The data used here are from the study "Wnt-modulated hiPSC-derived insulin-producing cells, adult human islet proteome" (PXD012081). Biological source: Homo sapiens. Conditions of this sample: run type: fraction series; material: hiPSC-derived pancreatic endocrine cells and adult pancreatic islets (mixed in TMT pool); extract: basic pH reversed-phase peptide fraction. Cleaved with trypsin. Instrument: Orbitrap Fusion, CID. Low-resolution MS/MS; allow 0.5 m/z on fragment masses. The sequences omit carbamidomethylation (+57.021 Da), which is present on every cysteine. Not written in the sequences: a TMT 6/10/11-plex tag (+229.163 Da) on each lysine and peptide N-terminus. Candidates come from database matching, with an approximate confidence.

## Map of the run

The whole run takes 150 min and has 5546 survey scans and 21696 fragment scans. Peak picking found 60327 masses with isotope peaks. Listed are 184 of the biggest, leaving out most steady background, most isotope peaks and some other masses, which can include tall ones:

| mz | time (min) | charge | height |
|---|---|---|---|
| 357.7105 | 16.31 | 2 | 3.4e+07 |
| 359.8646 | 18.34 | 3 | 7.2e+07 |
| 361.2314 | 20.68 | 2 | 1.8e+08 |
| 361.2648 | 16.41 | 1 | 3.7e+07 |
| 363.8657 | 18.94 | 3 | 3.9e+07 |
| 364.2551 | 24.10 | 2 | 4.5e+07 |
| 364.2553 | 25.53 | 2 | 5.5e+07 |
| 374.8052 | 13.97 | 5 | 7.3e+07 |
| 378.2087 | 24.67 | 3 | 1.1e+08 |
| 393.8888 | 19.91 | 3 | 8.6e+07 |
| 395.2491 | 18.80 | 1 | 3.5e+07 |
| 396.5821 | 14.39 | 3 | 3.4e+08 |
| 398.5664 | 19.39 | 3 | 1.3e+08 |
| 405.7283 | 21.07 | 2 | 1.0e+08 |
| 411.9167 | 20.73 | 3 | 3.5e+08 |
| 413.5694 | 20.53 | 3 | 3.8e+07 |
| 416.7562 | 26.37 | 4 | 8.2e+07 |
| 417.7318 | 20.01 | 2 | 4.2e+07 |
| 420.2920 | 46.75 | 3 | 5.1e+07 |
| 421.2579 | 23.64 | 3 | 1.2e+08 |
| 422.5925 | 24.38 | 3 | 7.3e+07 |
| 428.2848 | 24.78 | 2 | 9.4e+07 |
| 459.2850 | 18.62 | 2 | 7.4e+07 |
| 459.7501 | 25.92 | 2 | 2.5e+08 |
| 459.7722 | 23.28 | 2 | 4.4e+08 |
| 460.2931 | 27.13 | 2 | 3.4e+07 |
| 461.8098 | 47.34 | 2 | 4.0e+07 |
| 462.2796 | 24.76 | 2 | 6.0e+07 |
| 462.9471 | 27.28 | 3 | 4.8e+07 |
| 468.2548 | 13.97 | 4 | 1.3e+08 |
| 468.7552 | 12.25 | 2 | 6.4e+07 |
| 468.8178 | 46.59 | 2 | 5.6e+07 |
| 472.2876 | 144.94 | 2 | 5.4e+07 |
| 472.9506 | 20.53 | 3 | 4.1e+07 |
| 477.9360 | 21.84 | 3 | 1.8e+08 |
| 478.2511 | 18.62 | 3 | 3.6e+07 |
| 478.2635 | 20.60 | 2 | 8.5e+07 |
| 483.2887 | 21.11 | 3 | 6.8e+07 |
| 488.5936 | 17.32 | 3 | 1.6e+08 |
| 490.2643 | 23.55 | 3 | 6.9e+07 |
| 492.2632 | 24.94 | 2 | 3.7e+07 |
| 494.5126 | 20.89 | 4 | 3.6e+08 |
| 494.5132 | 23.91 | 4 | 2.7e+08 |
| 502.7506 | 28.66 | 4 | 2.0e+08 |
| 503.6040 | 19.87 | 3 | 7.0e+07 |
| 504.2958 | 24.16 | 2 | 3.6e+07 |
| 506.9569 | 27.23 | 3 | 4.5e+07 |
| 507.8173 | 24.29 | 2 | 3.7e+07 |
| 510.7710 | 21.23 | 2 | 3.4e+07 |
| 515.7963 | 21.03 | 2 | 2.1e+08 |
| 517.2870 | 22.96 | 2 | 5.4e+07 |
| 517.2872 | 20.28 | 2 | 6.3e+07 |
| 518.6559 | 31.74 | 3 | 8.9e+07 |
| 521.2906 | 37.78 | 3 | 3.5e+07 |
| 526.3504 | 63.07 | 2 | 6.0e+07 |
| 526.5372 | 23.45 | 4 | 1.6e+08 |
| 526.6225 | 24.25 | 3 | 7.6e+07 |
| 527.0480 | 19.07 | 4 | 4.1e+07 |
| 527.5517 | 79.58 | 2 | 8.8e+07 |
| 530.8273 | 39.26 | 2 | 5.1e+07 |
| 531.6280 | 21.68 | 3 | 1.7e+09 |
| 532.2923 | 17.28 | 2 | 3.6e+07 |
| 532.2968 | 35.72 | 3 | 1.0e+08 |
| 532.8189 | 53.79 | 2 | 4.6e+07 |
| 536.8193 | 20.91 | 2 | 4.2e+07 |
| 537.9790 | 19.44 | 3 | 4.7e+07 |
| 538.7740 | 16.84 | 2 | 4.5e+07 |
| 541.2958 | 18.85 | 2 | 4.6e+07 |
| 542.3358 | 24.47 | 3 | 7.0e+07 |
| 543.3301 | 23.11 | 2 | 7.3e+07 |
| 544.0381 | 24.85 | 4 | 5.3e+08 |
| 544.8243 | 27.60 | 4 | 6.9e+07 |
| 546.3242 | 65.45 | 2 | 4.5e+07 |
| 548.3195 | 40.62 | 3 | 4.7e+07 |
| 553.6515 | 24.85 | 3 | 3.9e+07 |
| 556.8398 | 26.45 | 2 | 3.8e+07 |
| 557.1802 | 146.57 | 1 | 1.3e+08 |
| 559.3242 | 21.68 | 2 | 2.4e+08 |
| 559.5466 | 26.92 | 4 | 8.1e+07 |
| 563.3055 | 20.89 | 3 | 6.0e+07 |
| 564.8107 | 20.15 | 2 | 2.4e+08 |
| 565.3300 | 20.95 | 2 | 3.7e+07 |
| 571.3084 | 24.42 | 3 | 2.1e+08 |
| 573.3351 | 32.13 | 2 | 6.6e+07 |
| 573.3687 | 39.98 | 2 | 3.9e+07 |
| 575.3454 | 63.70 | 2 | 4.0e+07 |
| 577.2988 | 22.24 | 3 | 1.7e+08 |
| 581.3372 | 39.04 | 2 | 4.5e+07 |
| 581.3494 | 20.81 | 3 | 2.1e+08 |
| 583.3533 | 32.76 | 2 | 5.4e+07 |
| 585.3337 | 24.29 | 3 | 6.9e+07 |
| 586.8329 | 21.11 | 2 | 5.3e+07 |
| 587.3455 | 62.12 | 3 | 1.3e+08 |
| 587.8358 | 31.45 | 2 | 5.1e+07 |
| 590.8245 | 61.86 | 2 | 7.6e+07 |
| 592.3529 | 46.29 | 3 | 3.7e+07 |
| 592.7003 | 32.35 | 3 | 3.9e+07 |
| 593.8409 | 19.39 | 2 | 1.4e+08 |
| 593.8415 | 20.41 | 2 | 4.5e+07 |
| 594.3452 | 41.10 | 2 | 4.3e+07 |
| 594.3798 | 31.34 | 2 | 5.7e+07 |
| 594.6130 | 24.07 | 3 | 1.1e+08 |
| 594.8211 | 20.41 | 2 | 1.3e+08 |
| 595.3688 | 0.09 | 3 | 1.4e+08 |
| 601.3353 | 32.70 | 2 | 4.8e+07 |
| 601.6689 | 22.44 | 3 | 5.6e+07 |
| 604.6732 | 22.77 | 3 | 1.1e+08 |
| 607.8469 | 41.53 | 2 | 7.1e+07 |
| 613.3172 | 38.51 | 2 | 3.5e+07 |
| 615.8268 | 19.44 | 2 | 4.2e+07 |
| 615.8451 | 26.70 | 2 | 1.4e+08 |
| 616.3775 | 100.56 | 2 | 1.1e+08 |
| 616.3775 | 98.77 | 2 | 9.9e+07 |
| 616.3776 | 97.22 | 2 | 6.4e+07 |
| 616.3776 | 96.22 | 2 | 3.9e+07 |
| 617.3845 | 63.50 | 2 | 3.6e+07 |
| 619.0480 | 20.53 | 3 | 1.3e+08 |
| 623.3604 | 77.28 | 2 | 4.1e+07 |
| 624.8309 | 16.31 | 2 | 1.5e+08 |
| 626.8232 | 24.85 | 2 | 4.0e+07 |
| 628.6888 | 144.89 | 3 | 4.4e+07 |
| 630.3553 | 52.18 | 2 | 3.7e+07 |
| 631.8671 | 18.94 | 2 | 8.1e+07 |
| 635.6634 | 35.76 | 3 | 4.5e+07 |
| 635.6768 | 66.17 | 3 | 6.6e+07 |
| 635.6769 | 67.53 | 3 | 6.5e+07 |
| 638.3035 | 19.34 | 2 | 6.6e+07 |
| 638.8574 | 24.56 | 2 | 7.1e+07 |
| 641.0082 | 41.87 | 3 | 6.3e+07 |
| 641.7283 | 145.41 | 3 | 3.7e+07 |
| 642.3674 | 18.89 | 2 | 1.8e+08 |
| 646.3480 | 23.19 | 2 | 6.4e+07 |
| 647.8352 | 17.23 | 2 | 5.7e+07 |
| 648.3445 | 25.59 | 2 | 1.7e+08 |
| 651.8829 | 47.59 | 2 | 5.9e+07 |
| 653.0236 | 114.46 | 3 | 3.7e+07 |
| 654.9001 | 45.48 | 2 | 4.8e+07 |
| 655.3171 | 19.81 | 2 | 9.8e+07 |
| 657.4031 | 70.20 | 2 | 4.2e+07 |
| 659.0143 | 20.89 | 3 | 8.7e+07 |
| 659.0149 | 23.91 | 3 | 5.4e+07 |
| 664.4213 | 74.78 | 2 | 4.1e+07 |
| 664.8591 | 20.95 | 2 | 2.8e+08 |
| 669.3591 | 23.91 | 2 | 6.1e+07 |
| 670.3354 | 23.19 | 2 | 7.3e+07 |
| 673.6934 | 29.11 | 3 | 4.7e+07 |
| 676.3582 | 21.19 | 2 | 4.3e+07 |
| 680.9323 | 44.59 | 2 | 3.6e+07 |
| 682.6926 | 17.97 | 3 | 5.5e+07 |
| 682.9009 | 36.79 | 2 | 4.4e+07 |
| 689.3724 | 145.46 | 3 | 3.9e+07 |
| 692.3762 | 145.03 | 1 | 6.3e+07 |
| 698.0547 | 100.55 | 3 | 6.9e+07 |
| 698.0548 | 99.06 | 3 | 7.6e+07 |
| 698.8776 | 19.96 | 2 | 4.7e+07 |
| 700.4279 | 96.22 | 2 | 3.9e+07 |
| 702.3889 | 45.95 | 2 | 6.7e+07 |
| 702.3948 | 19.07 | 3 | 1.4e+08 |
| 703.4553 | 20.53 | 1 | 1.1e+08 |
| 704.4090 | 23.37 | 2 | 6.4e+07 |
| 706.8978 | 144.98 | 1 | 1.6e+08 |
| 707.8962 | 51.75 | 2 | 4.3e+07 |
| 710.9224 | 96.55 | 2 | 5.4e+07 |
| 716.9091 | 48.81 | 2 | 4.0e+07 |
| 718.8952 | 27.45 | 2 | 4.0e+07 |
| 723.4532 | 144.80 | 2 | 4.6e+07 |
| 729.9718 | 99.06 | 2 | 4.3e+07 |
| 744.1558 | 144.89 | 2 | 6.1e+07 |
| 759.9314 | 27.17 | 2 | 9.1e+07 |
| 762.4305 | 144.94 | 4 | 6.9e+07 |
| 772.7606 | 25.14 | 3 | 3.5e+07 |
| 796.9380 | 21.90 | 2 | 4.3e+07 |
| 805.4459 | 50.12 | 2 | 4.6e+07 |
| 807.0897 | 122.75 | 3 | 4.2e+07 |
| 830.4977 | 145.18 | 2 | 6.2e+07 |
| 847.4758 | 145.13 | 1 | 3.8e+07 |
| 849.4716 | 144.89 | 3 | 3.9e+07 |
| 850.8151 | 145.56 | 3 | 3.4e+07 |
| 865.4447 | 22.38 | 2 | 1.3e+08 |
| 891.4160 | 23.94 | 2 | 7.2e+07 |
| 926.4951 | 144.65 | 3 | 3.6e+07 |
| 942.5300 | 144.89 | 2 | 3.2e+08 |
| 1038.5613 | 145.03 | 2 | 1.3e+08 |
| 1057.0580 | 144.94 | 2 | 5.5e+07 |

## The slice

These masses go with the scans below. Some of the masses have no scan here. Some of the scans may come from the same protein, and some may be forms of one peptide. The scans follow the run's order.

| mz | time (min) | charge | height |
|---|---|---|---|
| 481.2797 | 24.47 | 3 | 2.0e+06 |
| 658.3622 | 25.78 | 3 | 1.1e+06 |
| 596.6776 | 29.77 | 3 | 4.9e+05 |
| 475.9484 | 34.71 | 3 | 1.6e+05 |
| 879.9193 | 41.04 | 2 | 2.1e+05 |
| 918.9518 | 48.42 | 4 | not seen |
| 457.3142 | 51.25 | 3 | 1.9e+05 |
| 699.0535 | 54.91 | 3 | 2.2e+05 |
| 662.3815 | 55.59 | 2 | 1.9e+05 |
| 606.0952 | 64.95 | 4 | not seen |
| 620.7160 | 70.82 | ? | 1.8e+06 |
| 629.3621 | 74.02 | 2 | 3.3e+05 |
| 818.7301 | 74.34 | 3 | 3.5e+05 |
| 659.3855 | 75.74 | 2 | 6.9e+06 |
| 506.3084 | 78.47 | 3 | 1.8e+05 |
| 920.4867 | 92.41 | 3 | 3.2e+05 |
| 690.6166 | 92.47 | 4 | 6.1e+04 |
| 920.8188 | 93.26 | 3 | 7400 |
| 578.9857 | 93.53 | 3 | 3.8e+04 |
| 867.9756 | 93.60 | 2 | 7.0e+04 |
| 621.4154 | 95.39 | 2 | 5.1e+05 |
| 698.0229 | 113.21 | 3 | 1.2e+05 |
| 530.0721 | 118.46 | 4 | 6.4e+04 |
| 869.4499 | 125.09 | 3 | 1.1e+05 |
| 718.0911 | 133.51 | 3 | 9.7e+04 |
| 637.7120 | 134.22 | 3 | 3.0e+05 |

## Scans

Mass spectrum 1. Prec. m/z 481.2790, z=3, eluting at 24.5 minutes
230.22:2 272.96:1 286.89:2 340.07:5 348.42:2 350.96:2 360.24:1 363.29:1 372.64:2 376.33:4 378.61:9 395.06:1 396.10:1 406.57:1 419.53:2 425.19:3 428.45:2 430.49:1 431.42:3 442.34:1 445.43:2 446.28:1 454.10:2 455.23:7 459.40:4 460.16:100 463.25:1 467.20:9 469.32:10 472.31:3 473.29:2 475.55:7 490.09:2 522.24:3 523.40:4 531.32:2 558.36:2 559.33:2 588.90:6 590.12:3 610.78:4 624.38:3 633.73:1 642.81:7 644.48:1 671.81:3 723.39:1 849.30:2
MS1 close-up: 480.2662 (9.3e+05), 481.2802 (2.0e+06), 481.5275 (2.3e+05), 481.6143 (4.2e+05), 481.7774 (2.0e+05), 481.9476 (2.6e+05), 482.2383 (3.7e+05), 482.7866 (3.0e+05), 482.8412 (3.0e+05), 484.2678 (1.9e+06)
Fragment annotation: 376.33: y(1), 523.40: y(2), 624.38: y(3), 460.16: b(6)^2, 475.55: p-H2O^3
Proposed peptide: RGEM(ox)VTFK
Certainty: 0.90
Source protein: Integrin alpha-1 (ITGA1, P56199)

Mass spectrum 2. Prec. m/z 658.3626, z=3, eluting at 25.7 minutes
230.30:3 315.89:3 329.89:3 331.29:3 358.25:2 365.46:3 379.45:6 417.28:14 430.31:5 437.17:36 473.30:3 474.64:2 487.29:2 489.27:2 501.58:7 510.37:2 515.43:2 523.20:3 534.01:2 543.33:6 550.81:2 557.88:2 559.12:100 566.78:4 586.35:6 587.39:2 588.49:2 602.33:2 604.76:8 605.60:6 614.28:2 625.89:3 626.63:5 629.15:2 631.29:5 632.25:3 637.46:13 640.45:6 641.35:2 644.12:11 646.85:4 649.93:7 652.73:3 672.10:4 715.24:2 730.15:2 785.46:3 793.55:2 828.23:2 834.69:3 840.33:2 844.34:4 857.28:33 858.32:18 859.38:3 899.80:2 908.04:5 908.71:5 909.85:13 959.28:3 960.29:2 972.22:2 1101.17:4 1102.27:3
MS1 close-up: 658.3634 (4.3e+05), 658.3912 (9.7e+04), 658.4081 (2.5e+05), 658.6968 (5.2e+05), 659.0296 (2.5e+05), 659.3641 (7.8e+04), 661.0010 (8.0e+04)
Fragment annotation: 631.29: y(5), 857.28: y(7), 329.89: b(2)^2, 379.45: b(3)^2, 437.17: b(4)^2, 559.12: b(6)^2, 672.10: b(8)^2, 640.45: b(2)-H2O, 641.35: b(2)-H2O 13C, 858.32: y(7) 13C
Proposed peptide: KAVDEDPENQTLR
Certainty: 0.99
Source protein: Kinesin-associated protein 3 (KIFAP3, Q92845)

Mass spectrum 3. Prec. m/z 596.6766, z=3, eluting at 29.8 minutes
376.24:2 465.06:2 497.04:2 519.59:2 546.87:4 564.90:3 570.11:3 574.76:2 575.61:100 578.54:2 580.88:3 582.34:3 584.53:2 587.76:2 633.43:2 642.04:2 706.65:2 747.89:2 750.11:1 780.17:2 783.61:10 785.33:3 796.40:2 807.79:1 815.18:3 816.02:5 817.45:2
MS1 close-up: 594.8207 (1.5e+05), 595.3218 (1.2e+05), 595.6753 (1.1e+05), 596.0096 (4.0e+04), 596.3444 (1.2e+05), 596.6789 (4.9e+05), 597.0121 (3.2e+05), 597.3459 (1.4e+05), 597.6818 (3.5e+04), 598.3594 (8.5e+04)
Fragment annotation: 578.54: b(5)^2
Proposed peptide: M(ox)EKEYGSLK
Certainty: 0.90
Source protein: Secretogranin-3 (SCG3, Q8WXD2)

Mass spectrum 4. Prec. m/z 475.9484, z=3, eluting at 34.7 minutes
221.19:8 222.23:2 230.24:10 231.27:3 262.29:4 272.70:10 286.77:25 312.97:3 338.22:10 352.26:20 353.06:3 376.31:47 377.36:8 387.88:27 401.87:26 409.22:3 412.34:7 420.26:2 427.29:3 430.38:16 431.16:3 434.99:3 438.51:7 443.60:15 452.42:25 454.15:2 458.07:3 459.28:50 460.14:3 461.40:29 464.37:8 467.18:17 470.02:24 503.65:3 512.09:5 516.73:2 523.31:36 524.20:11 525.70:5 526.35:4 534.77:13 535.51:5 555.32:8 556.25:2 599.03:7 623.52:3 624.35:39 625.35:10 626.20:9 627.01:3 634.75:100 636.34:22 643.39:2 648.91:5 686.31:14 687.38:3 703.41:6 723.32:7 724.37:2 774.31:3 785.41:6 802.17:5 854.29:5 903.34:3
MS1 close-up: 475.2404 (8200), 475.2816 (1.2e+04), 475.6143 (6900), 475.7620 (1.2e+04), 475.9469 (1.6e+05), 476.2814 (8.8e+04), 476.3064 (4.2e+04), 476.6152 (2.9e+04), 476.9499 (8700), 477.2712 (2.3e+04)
Compared with scan 1, this peptide measures about 15.99 Da lighter. Recurring here: that scan's y(1), y(2) and y(3). Moved by the same mass, divided by the ion's charge: that scan's b(6)^2 to 452.42.
Fragment annotation: 376.31: y(1), 523.31: y(2), 624.35: y(3), 723.32: y(4), 286.77: b(3)^2, 703.41: b(4), 352.26: b(4)^2, 401.87: b(5)^2, 452.42: b(6)^2, 555.32: b(3)-NH3, 470.02: p-H2O^3, 377.36: y(1) 13C, 524.20: y(2) 13C, 556.25: b(3)-NH3 13C, 625.35: y(3) 13C, 724.37: y(4) 13C
Proposed peptide: RGEMVTFK
Certainty: 0.99
Source protein: Integrin alpha-1 (ITGA1, P56199)

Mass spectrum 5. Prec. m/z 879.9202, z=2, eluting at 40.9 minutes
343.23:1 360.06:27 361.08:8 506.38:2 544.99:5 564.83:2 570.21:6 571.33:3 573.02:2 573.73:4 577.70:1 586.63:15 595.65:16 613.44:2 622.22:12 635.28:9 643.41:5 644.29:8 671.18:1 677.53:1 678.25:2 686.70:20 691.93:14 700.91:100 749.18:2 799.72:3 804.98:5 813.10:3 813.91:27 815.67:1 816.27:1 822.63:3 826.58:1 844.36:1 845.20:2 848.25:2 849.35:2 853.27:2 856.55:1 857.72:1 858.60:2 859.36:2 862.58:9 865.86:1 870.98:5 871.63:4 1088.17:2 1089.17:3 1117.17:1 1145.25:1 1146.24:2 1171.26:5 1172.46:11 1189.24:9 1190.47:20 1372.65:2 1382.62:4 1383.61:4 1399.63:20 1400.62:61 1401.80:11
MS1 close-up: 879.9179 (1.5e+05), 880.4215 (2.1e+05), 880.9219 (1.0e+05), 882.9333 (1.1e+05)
Fragment annotation: 360.06: y(3), 570.21: y(5), 343.23: b(1), 643.41: b(3), 1399.63: b(10), 1172.46: b(8)-NH3, 1382.62: b(10)-NH3, 870.98: p-H2O^2, 361.08: y(3) 13C, 571.33: y(5) 13C, 1383.61: b(10)-NH3 13C
Proposed peptide: IYHGNCNTPIPED
Certainty: 0.99
Source protein: Xyloside xylosyltransferase 1 (XXYLT1, Q8NBI6)

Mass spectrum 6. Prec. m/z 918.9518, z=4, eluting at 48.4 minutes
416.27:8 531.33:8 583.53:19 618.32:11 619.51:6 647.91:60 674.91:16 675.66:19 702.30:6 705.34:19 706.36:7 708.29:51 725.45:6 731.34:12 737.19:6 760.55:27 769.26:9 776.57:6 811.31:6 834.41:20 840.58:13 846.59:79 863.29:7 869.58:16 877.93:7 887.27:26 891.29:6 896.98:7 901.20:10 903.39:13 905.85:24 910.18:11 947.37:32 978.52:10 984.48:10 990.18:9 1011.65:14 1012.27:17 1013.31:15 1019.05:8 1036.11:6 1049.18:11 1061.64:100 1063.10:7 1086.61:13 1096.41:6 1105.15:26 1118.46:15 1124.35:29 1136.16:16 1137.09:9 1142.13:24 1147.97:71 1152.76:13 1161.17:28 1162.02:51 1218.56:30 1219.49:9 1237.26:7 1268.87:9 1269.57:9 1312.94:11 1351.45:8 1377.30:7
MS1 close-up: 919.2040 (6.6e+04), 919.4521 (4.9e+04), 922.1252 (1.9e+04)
Fragment annotation: 416.27: y(4), 531.33: y(5), 618.32: y(6), 705.34: y(7), 834.41: y(8), 1351.45: y(13), 776.57: y(15)^2, 947.37: y(18)^2, 583.53: b(6)^2, 647.91: b(7)^2, 760.55: b(9)^2, 891.29: b(11)^2, 1012.27: b(13)^2, 1061.64: b(14)^2, 1105.15: b(15)^2, 1162.02: b(16)^2, 1218.56: b(17)^2, 1269.57: b(18)^2, 1312.94: b(19)^2, 903.39: y(9)-H2O, 1118.46: y(11)-H2O, 1152.76: b(16)-H2O^2, 706.36: y(7) 13C
Proposed peptide: YAESQKEPQTCNQVSLNTSQSESSDLAGR
Certainty: 0.99
Source protein: Bridge-like lipid transfer protein family member 3B (BLTP3B, A0JNW5)

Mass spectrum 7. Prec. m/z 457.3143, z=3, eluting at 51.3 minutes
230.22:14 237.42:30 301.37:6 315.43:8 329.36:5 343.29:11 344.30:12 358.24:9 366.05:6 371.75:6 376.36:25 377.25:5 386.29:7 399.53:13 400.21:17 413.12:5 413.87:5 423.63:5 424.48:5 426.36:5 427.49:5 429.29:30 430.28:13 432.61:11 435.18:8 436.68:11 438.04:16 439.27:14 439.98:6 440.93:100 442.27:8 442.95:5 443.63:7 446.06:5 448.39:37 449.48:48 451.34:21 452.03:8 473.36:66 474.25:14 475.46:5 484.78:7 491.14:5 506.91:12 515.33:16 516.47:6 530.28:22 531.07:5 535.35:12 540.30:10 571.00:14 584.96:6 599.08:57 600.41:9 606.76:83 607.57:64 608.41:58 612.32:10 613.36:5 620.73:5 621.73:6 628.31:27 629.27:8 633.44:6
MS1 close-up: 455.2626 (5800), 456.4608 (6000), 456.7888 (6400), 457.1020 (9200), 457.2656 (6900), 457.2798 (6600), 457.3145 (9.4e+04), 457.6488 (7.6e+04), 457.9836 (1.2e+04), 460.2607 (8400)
Fragment annotation: 376.36: y(1), 473.36: y(2), 237.42: y(2)^2, 535.35: y(7)^2, 301.37: b(1), 515.33: b(3), 628.31: b(4), 449.48: b(6)^2, 358.24: y(1)-H2O, 377.25: y(1) 13C, 474.25: y(2) 13C, 516.47: b(3) 13C
Proposed peptide: ATLIIRPK
Certainty: 0.99
Source protein: Histone lysine demethylase PHF8 (PHF8, Q9UPP1)

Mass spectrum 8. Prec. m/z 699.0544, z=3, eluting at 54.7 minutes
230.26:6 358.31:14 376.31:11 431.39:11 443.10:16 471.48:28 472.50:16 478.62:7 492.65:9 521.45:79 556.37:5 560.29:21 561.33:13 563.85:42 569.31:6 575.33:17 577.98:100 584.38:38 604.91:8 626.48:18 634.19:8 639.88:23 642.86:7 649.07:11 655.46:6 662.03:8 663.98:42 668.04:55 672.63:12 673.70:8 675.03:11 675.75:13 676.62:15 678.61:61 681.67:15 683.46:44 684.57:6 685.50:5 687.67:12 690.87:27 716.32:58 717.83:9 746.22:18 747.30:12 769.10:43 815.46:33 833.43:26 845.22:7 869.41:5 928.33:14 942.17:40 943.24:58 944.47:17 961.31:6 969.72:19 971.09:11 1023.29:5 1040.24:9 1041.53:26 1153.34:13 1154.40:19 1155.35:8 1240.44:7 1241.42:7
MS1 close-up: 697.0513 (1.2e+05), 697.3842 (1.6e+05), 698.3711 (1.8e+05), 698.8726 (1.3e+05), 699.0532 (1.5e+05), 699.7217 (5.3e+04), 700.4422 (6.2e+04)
Fragment annotation: 431.39: y(4), 560.29: y(5), 675.03: y(6), 746.22: y(7), 845.22: y(8), 942.17: y(9), 471.48: y(9)^2, 869.41: y(16)^2, 358.31: b(1), 443.10: b(5)^2, 492.65: b(6)^2, 675.75: b(10)^2, 833.43: b(13)^2, 961.31: b(16)^2, 717.83: y(14)-H2O^2
Proposed peptide: QRELQVGIPVADEAGQR
Certainty: 0.99
Source protein: Sideroflexin-3 (SFXN3, Q9BWM7)

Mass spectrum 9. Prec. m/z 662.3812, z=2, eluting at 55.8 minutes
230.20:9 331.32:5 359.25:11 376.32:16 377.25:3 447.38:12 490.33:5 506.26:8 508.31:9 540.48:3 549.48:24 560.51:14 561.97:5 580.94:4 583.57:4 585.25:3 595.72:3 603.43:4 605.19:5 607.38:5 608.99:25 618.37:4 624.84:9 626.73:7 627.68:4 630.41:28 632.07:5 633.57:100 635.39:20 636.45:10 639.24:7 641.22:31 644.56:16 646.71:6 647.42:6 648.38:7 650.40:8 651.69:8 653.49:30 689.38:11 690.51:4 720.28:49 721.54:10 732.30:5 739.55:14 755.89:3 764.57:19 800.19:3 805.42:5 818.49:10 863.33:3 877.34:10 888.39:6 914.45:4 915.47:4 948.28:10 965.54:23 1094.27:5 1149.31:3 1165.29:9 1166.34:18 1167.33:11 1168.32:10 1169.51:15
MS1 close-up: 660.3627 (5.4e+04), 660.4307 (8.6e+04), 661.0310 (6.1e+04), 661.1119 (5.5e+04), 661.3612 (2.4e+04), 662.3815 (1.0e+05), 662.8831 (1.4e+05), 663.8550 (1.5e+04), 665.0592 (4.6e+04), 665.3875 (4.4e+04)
Fragment annotation: 376.32: y(1), 447.38: y(2), 560.51: y(3), 689.38: y(4), 818.49: y(5), 965.54: y(6), 359.25: b(1), 506.26: b(2), 635.39: b(3), 877.34: b(5), 618.37: b(3)-NH3, 331.32: a(1), 607.38: a(3), 653.49: p-H2O^2, 377.25: y(1) 13C, 636.45: b(3) 13C, 690.51: y(4) 13C
Proposed peptide: EFEELAK
Certainty: 0.99
Source protein: G-protein coupled receptor-associated sorting protein 2 (GPRASP2, Q96D09)

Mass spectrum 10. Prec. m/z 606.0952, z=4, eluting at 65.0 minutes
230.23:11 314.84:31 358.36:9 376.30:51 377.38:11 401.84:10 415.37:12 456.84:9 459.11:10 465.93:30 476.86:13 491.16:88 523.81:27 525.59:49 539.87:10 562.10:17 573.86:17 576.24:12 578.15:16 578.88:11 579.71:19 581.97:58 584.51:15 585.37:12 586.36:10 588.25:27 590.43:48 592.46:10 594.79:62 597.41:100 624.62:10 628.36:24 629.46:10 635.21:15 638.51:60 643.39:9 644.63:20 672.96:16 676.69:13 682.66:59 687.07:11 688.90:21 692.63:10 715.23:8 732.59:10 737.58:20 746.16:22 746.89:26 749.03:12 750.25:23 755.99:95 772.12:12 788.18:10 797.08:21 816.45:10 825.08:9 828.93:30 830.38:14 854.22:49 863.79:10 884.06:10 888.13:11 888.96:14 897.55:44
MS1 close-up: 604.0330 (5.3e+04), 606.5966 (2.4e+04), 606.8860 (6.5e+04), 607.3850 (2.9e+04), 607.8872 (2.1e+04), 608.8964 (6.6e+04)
Fragment annotation: 376.30: y(1), 491.16: y(2), 628.36: y(3), 314.84: y(3)^2, 715.23: y(4), 465.93: y(7)^2, 573.86: y(9)^2, 687.07: y(11)^2, 525.59: b(5)^2, 581.97: b(6)^2, 638.51: b(7)^2, 797.08: b(10)^2, 854.22: b(12)^2, 897.55: b(13)^2, 358.36: y(4)^2 or y(1)-H2O, 377.38: y(1) 13C, 629.46: y(3) 13C
Proposed peptide: GLKYELISETGGSHDK
Certainty: 0.99
Source protein: Interleukin enhancer-binding factor 3 (ILF3, Q12906) (or a close relative)

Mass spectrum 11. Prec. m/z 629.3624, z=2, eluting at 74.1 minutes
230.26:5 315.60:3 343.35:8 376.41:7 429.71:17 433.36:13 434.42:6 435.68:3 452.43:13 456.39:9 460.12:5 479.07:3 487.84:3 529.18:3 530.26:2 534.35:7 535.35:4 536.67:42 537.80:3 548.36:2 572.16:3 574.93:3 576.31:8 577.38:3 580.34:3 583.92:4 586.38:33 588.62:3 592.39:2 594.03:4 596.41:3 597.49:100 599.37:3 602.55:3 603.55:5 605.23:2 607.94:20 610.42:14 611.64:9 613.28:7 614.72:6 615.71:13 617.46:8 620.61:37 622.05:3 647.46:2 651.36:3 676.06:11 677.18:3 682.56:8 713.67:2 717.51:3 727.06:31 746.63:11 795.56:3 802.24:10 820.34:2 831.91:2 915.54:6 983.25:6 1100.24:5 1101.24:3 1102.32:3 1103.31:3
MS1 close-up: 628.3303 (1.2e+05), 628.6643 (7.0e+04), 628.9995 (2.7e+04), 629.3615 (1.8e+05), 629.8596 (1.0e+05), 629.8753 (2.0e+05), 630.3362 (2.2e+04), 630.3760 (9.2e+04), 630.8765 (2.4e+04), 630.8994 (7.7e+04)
Fragment annotation: 576.31: y(4), 802.24: y(6), 915.54: y(7), 343.35: b(1), 456.39: b(2), 682.56: b(4), 795.56: b(5), 620.61: p-H2O^2, 577.38: y(4) 13C
Proposed peptide: LLPELCQR
Certainty: 0.90
Source protein: BLOC-2 complex member HPS3 (HPS3, Q969F9)

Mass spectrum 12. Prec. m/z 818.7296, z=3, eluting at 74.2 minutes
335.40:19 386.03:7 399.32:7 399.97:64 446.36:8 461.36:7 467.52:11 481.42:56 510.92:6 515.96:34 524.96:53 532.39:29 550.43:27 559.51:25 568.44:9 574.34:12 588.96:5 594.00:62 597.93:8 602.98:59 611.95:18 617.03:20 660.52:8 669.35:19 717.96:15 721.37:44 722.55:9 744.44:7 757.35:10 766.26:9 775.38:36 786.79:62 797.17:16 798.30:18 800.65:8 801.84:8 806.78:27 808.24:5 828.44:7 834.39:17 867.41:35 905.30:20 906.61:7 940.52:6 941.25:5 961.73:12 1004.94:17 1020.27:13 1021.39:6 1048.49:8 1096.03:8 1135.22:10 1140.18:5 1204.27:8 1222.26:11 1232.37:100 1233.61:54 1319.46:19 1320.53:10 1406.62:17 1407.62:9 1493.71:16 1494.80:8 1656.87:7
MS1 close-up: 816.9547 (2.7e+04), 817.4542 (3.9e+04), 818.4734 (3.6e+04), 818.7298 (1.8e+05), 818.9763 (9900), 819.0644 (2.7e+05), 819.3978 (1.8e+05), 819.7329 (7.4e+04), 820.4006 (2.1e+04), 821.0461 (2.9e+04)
Fragment annotation: 446.36: y(4), 574.34: y(5), 721.37: y(6), 834.39: y(7), 905.30: y(8), 1020.27: y(9), 510.92: y(9)^2, 1232.37: y(11), 617.03: y(11)^2, 1406.62: y(13), 1493.71: y(14), 1656.87: y(15), 961.73: y(17)^2, 461.36: b(3), 532.39: b(4), 669.35: b(5), 335.40: b(5)^2, 798.30: b(6), 399.97: b(6)^2, 481.42: b(7)^2, 524.96: b(8)^2, 1222.26: b(10), 611.95: b(10)^2, 717.96: b(12)^2, 775.38: b(13)^2, 867.41: b(15)^2, 941.25: b(16)^2, 1004.94: b(17)^2, 602.98: b(10)-H2O^2, 766.26: b(13)-H2O^2, 801.84: b(14)-H2O^2, 1096.03: b(19)-H2O^2, 568.44: y(10)^2 or b(9)^2, 1048.49: b(8) or b(18)^2, 1135.22: b(9) or y(10), 1319.46: b(11) or y(12), 722.55: y(6) 13C, 1021.39: y(9) 13C, 1407.62: y(13) 13C, 1494.80: y(14) 13C
Proposed peptide: SGSAHEYSSSPDDAIFQSLAR
Certainty: 0.99
Source protein: Carboxypeptidase E (CPE, P16870)

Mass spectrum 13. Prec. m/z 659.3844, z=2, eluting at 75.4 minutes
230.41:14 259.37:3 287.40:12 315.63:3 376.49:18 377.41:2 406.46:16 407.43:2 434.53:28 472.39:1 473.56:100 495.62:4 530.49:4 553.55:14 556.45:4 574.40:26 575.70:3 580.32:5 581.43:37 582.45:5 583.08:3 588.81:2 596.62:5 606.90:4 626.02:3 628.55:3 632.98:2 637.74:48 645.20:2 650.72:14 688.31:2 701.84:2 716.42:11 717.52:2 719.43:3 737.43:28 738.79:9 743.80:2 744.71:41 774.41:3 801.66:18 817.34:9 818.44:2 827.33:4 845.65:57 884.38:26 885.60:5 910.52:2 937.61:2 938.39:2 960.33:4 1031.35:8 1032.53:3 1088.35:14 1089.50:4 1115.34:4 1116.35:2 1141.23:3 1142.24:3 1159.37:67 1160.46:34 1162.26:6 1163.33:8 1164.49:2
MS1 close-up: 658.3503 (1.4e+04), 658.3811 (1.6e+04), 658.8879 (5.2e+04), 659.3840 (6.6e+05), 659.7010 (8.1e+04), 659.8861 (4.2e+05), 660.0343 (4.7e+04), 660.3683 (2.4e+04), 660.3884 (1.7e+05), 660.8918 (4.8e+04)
Fragment annotation: 376.49: y(1), 473.56: y(2), 574.40: y(3), 737.43: y(4), 287.40: b(1), 434.53: b(2), 581.43: b(3), 744.71: b(4), 845.65: b(5), 556.45: y(3)-H2O, 259.37: a(1), 406.46: a(2), 553.55: a(3), 650.72: p-H2O^2, 377.41: y(1) 13C, 582.45: b(3) 13C
Proposed peptide: GFFYTPK
Certainty: 0.99
Source protein: Insulin, isoform 2 (INS-IGF2, F8WCM5) (or a close relative)

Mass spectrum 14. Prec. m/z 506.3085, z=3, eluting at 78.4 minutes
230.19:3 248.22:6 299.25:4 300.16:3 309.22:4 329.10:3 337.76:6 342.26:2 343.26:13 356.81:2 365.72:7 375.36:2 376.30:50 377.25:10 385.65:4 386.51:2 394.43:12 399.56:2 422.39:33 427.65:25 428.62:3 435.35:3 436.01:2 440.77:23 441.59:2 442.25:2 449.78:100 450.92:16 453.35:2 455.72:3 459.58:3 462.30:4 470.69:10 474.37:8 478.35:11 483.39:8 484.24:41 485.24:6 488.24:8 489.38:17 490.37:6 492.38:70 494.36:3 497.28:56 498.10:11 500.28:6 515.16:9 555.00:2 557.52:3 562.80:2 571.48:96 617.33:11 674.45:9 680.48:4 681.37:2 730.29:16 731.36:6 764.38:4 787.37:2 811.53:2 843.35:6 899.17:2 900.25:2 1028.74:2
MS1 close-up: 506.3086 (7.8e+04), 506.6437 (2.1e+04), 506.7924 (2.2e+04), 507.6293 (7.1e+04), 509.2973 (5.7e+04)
Fragment annotation: 376.30: y(1), 489.38: y(2), 674.45: y(4), 337.76: y(4)^2, 394.43: y(5)^2, 494.36: y(7)^2, 617.33: b(4), 730.29: b(5), 365.72: b(5)^2, 843.35: b(6), 422.39: b(6)^2, 515.16: b(8)^2, 571.48: b(9)^2, 377.25: y(1) 13C, 490.37: y(2) 13C, 731.36: b(5) 13C
Proposed peptide: GENSILGQLK
Certainty: 0.99
Source protein: Phospholipase D1 (PLD1, Q13393)

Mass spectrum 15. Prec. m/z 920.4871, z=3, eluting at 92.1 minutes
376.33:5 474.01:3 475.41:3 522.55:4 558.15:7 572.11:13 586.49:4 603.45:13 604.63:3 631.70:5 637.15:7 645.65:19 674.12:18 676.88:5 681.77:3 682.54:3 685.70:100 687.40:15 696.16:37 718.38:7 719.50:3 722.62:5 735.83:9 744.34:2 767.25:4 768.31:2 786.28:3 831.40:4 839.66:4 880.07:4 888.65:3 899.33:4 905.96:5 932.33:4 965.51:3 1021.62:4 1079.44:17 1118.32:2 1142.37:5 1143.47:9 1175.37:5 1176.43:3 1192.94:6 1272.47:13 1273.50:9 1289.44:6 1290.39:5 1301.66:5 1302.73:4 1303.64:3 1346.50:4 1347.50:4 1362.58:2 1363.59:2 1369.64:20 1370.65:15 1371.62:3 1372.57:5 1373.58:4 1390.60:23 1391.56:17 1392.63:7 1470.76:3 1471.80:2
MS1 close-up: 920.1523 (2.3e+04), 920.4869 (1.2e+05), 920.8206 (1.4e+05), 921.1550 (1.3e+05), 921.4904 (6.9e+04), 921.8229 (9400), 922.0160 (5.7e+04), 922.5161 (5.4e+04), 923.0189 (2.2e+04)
Fragment annotation: 376.33: y(1), 475.41: y(2), 603.45: y(3), 718.38: y(4), 831.40: y(5), 932.33: y(6), 1369.64: y(11), 685.70: y(11)^2, 1470.76: y(12), 786.28: b(5), 1142.37: b(8), 572.11: b(8)^2, 1289.44: b(9), 645.65: b(9)^2, 1390.60: b(10), 696.16: b(10)^2, 744.34: b(11)^2, 1021.62: b(17)^2, 1079.44: b(18)^2, 1143.47: b(19)^2, 1372.57: b(10)-H2O, 1272.47: y(10) or b(9)-NH3, 604.63: y(3) 13C, 719.50: y(4) 13C, 1290.39: b(9) 13C, 1370.65: y(11) 13C, 1373.58: b(10)-H2O 13C, 1391.56: b(10) 13C, 1471.80: y(12) 13C
Proposed peptide: AAREECPVFTPPGGETLDQVK
Certainty: 0.99
Source protein: Fructose-2,6-bisphosphatase TIGAR (TIGAR, Q9NQ88)

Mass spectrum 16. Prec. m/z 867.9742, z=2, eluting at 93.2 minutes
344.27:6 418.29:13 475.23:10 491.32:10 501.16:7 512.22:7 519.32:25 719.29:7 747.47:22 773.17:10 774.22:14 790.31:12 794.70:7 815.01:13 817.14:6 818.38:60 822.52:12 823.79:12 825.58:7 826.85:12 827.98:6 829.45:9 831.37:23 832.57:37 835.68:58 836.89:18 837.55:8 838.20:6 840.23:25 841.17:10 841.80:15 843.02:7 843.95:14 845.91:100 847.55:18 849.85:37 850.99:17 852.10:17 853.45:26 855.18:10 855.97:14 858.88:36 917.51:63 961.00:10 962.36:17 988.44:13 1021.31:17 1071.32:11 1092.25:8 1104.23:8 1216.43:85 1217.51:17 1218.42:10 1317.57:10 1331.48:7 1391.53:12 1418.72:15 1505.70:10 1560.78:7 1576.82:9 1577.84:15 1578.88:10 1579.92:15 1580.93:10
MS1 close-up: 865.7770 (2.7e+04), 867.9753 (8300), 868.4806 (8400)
Fragment annotation: 917.51: y(8), 988.44: y(9), 1317.57: y(12), 1418.72: y(13), 418.29: b(2), 519.32: b(3), 747.47: b(5), 818.38: b(6), 1560.78: b(13), 501.16: b(3)-H2O, 491.32: a(3), 719.29: a(5), 790.31: a(6), 858.88: p-H2O^2
Proposed peptide: STTPMAPGVFLTQR
Certainty: 0.99
Source protein: Histone lysine demethylase PHF8 (PHF8, Q9UPP1)

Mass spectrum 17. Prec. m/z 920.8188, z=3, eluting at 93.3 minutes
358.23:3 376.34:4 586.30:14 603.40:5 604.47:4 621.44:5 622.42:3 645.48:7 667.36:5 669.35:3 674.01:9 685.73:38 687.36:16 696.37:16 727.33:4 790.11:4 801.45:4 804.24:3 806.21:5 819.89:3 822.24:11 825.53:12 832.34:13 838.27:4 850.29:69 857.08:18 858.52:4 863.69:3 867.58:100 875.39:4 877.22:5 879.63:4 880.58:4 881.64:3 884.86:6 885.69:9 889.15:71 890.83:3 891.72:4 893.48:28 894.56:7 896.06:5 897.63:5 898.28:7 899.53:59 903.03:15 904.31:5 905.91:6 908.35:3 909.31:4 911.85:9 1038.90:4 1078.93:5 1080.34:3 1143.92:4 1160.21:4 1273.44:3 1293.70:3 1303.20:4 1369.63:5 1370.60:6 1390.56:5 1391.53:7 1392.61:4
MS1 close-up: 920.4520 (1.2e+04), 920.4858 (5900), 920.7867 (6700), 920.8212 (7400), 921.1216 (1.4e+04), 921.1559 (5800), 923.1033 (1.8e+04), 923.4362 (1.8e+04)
Fragment annotation: no assignments
Proposed peptide: unassigned

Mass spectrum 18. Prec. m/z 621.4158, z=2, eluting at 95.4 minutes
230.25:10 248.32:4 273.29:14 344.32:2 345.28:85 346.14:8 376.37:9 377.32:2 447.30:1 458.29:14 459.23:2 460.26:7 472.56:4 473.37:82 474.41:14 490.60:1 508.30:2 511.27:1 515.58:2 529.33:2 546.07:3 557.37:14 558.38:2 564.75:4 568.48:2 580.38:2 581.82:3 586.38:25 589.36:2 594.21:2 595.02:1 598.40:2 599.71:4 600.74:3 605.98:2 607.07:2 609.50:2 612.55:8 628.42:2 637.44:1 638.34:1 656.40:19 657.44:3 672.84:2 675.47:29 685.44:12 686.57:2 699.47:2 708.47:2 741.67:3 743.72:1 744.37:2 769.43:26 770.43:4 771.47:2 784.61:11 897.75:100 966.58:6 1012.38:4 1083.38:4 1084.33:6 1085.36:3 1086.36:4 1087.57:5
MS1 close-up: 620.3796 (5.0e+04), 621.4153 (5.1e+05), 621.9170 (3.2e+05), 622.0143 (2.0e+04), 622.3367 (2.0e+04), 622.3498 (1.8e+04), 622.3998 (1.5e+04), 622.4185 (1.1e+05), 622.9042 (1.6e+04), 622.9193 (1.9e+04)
Fragment annotation: 376.37: y(1), 473.37: y(2), 586.38: y(3), 656.40: b(4), 769.43: b(5), 557.37: a(3), 612.55: p-H2O^2, 377.32: y(1) 13C, 474.41: y(2) 13C
Proposed peptide: ELLALPK
Certainty: 0.95
Source protein: Iroquois-class homeodomain protein IRX-4 (IRX4, P78413)

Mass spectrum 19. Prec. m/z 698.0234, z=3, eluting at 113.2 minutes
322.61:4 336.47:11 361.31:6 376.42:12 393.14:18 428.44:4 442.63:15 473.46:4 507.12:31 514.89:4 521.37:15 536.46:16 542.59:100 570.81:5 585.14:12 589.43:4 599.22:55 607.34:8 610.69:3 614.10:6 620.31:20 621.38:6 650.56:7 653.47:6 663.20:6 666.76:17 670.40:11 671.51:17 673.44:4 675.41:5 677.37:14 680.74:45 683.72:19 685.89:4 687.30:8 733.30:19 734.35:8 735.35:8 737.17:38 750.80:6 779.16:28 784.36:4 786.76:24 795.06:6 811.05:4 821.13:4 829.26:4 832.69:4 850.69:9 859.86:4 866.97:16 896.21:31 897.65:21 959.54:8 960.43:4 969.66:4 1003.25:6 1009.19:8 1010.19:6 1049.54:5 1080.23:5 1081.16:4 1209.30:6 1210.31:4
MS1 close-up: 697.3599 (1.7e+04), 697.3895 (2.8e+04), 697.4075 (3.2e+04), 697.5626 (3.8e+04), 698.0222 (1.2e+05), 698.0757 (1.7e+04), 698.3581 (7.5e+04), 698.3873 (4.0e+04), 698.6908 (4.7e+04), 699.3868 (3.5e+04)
Fragment annotation: 361.31: y(3), 521.37: y(4), 620.31: y(5), 733.30: y(6), 896.21: y(7), 336.47: b(4)^2, 784.36: b(5), 393.14: b(5)^2, 442.63: b(6)^2, 507.12: b(7)^2, 542.59: b(8)^2, 599.22: b(9)^2, 680.74: b(10)^2, 737.17: b(11)^2, 786.76: b(12)^2, 959.54: b(15)^2, 671.51: b(4) or b(10)-H2O^2, 621.38: y(5) 13C, 734.35: y(6) 13C
Proposed peptide: CGSHLVEALYLVCGER
Certainty: 0.99
Source protein: Insulin, isoform 2 (INS-IGF2, F8WCM5) (or a close relative)

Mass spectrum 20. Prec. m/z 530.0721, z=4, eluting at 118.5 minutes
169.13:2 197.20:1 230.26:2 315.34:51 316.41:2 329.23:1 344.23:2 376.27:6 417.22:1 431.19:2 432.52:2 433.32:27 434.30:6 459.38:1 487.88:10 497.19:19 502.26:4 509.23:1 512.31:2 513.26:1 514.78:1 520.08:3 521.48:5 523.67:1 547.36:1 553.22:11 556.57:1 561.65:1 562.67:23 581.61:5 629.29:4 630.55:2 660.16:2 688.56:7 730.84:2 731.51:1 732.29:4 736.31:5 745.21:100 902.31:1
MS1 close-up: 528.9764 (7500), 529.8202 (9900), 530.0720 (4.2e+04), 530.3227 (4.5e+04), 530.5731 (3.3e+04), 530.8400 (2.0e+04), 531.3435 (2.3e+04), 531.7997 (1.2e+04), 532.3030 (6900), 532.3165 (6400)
Fragment annotation: 376.27: y(1), 433.32: y(2), 629.29: y(4), 315.34: y(4)^2, 730.84: y(12)^2, 553.22: b(8)^2, 660.16: b(10)^2, 688.56: b(11)^2, 745.21: b(12)^2, 497.19: b(12)^3, 562.67: b(14)^3, 434.30: y(2) 13C
Proposed peptide: FALPTAHHTLGLPVGK
Certainty: 0.99
Source protein: NADH-cytochrome b5 reductase 1 (CYB5R1, Q9UHQ9)

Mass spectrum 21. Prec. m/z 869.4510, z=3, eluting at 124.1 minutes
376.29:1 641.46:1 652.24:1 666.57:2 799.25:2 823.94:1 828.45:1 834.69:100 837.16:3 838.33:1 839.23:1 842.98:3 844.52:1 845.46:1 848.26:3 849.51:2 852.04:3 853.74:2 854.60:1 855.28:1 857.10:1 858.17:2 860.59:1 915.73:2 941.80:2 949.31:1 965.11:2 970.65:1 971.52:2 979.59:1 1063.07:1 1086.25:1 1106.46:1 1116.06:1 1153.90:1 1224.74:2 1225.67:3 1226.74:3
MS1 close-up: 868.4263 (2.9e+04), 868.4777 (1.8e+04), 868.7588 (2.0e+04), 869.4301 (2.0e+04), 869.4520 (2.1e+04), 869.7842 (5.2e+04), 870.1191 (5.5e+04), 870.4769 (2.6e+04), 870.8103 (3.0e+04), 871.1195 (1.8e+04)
Fragment annotation: no assignments
Proposed peptide: AYSDMCELTEEVSEKK
Certainty: 0.90
Source protein: Regulator of microtubule dynamics protein 3 (RMDN3, Q96TC7)

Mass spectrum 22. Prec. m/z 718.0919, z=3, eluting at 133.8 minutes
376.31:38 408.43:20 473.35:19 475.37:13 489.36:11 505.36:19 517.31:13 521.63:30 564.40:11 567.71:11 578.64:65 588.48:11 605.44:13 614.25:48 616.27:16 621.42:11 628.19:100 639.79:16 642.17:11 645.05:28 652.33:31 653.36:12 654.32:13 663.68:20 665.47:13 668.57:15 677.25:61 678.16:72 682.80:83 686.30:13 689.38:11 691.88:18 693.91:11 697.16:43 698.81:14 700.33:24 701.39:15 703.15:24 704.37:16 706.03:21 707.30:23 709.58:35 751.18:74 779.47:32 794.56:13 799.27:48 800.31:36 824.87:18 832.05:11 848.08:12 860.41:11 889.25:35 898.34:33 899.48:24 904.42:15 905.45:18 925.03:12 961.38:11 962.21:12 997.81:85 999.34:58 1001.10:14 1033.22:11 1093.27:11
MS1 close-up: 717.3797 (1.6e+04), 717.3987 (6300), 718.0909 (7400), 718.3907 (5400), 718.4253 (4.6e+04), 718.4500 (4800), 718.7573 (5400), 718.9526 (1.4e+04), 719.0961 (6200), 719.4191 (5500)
Fragment annotation: 376.31: y(1), 505.36: y(2), 652.33: y(3), 799.27: y(4), 898.34: y(5), 848.08: y(10)^2, 904.42: y(11)^2, 408.43: b(3)^2, 521.63: b(5)^2, 578.64: b(6)^2, 628.19: b(7)^2, 677.25: b(8)^2, 751.18: b(9)^2, 889.25: b(11)^2, 653.36: y(3) 13C, 899.48: y(5) 13C
Proposed peptide: DLKPENVVFFEK
Certainty: 0.99
Source protein: SNF-related serine/threonine-protein kinase (SNRK, Q9NRH2)

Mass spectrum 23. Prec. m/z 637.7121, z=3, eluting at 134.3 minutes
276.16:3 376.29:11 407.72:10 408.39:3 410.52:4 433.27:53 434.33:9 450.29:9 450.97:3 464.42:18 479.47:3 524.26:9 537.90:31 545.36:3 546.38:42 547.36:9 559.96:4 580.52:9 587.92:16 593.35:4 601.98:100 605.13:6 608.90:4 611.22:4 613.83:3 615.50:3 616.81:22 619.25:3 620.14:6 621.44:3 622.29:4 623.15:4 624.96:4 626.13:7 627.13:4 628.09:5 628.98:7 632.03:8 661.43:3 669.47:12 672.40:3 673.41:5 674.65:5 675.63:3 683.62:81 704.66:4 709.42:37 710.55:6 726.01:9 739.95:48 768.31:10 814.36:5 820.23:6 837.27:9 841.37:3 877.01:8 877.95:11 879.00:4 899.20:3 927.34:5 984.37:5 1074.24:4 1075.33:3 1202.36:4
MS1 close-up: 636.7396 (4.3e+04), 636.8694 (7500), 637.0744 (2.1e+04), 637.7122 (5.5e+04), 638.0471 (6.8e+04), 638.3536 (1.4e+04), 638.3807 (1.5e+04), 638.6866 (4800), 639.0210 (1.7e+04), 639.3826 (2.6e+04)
Fragment annotation: 376.29: y(1), 433.27: y(2), 546.38: y(3), 709.42: y(4), 814.36: b(5), 407.72: b(5)^2, 464.42: b(6)^2, 537.90: b(7)^2, 601.98: b(8)^2, 683.62: b(9)^2, 739.95: b(10)^2, 768.31: b(11)^2, 672.40: a(4), 632.03: p-H2O^3, 434.33: y(2) 13C, 547.36: y(3) 13C, 710.55: y(4) 13C
Proposed peptide: RSNLNIFQYIGK
Certainty: 0.99
Source protein: Microsomal triglyceride transfer protein large subunit (MTTP, P55157)

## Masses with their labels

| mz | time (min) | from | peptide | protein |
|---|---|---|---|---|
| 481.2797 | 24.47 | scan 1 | RGEM(ox)VTFK | ITGA1 |
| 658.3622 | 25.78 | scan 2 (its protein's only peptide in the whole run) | KAVDEDPENQTLR | KIFAP3 (rests on one peptide) |
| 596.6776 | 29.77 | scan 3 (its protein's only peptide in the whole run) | M(ox)EKEYGSLK | SCG3 (rests on one peptide) |
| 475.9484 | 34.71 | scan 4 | RGEMVTFK | ITGA1 |
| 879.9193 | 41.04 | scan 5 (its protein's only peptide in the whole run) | IYHGNCNTPIPED | XXYLT1 (rests on one peptide) |
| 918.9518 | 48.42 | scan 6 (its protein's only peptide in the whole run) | YAESQKEPQTCNQVSLNTSQSESSDLAGR | BLTP3B (rests on one peptide) |
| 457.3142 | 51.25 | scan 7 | ATLIIRPK | PHF8 |
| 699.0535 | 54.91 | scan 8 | QRELQVGIPVADEAGQR | SFXN3 |
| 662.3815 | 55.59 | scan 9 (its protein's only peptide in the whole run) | EFEELAK | GPRASP2 (rests on one peptide) |
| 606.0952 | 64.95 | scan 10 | GLKYELISETGGSHDK | ILF3 (or a close relative) |
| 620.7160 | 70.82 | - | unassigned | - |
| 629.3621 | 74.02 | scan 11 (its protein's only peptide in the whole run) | LLPELCQR | HPS3 (rests on one peptide) |
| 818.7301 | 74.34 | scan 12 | SGSAHEYSSSPDDAIFQSLAR | CPE |
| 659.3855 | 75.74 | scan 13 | GFFYTPK | INS-IGF2 (or a close relative) |
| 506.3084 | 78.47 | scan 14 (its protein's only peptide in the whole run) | GENSILGQLK | PLD1 (rests on one peptide) |
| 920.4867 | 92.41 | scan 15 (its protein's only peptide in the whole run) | AAREECPVFTPPGGETLDQVK | TIGAR (rests on one peptide) |
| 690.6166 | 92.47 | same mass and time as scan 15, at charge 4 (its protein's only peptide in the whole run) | AAREECPVFTPPGGETLDQVK | TIGAR (rests on one peptide) |
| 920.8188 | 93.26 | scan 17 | unassigned | - |
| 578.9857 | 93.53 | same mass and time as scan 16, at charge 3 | STTPMAPGVFLTQR | PHF8 |
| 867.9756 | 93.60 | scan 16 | STTPMAPGVFLTQR | PHF8 |
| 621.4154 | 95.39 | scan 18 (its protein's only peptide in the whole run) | ELLALPK | IRX4 (rests on one peptide) |
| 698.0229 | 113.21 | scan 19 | CGSHLVEALYLVCGER | INS-IGF2 (or a close relative) |
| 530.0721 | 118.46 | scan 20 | FALPTAHHTLGLPVGK | CYB5R1 |
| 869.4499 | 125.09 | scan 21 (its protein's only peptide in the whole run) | AYSDMCELTEEVSEKK | RMDN3 (rests on one peptide) |
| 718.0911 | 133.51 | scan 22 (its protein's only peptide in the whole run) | DLKPENVVFFEK | SNRK (rests on one peptide) |
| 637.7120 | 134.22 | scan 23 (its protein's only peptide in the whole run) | RSNLNIFQYIGK | MTTP (rests on one peptide) |

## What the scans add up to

- Scans 7 and 16: 2 peptides of Histone lysine demethylase PHF8 (PHF8, Q9UPP1). These scans cover residues 666-673 and 1005-1018 of its 1060 residues.
- Scans 13 and 19: 2 peptides of Insulin, isoform 2 (INS-IGF2, F8WCM5). These scans cover residues 31-53 of its 200 residues. Each could also come from a close relative.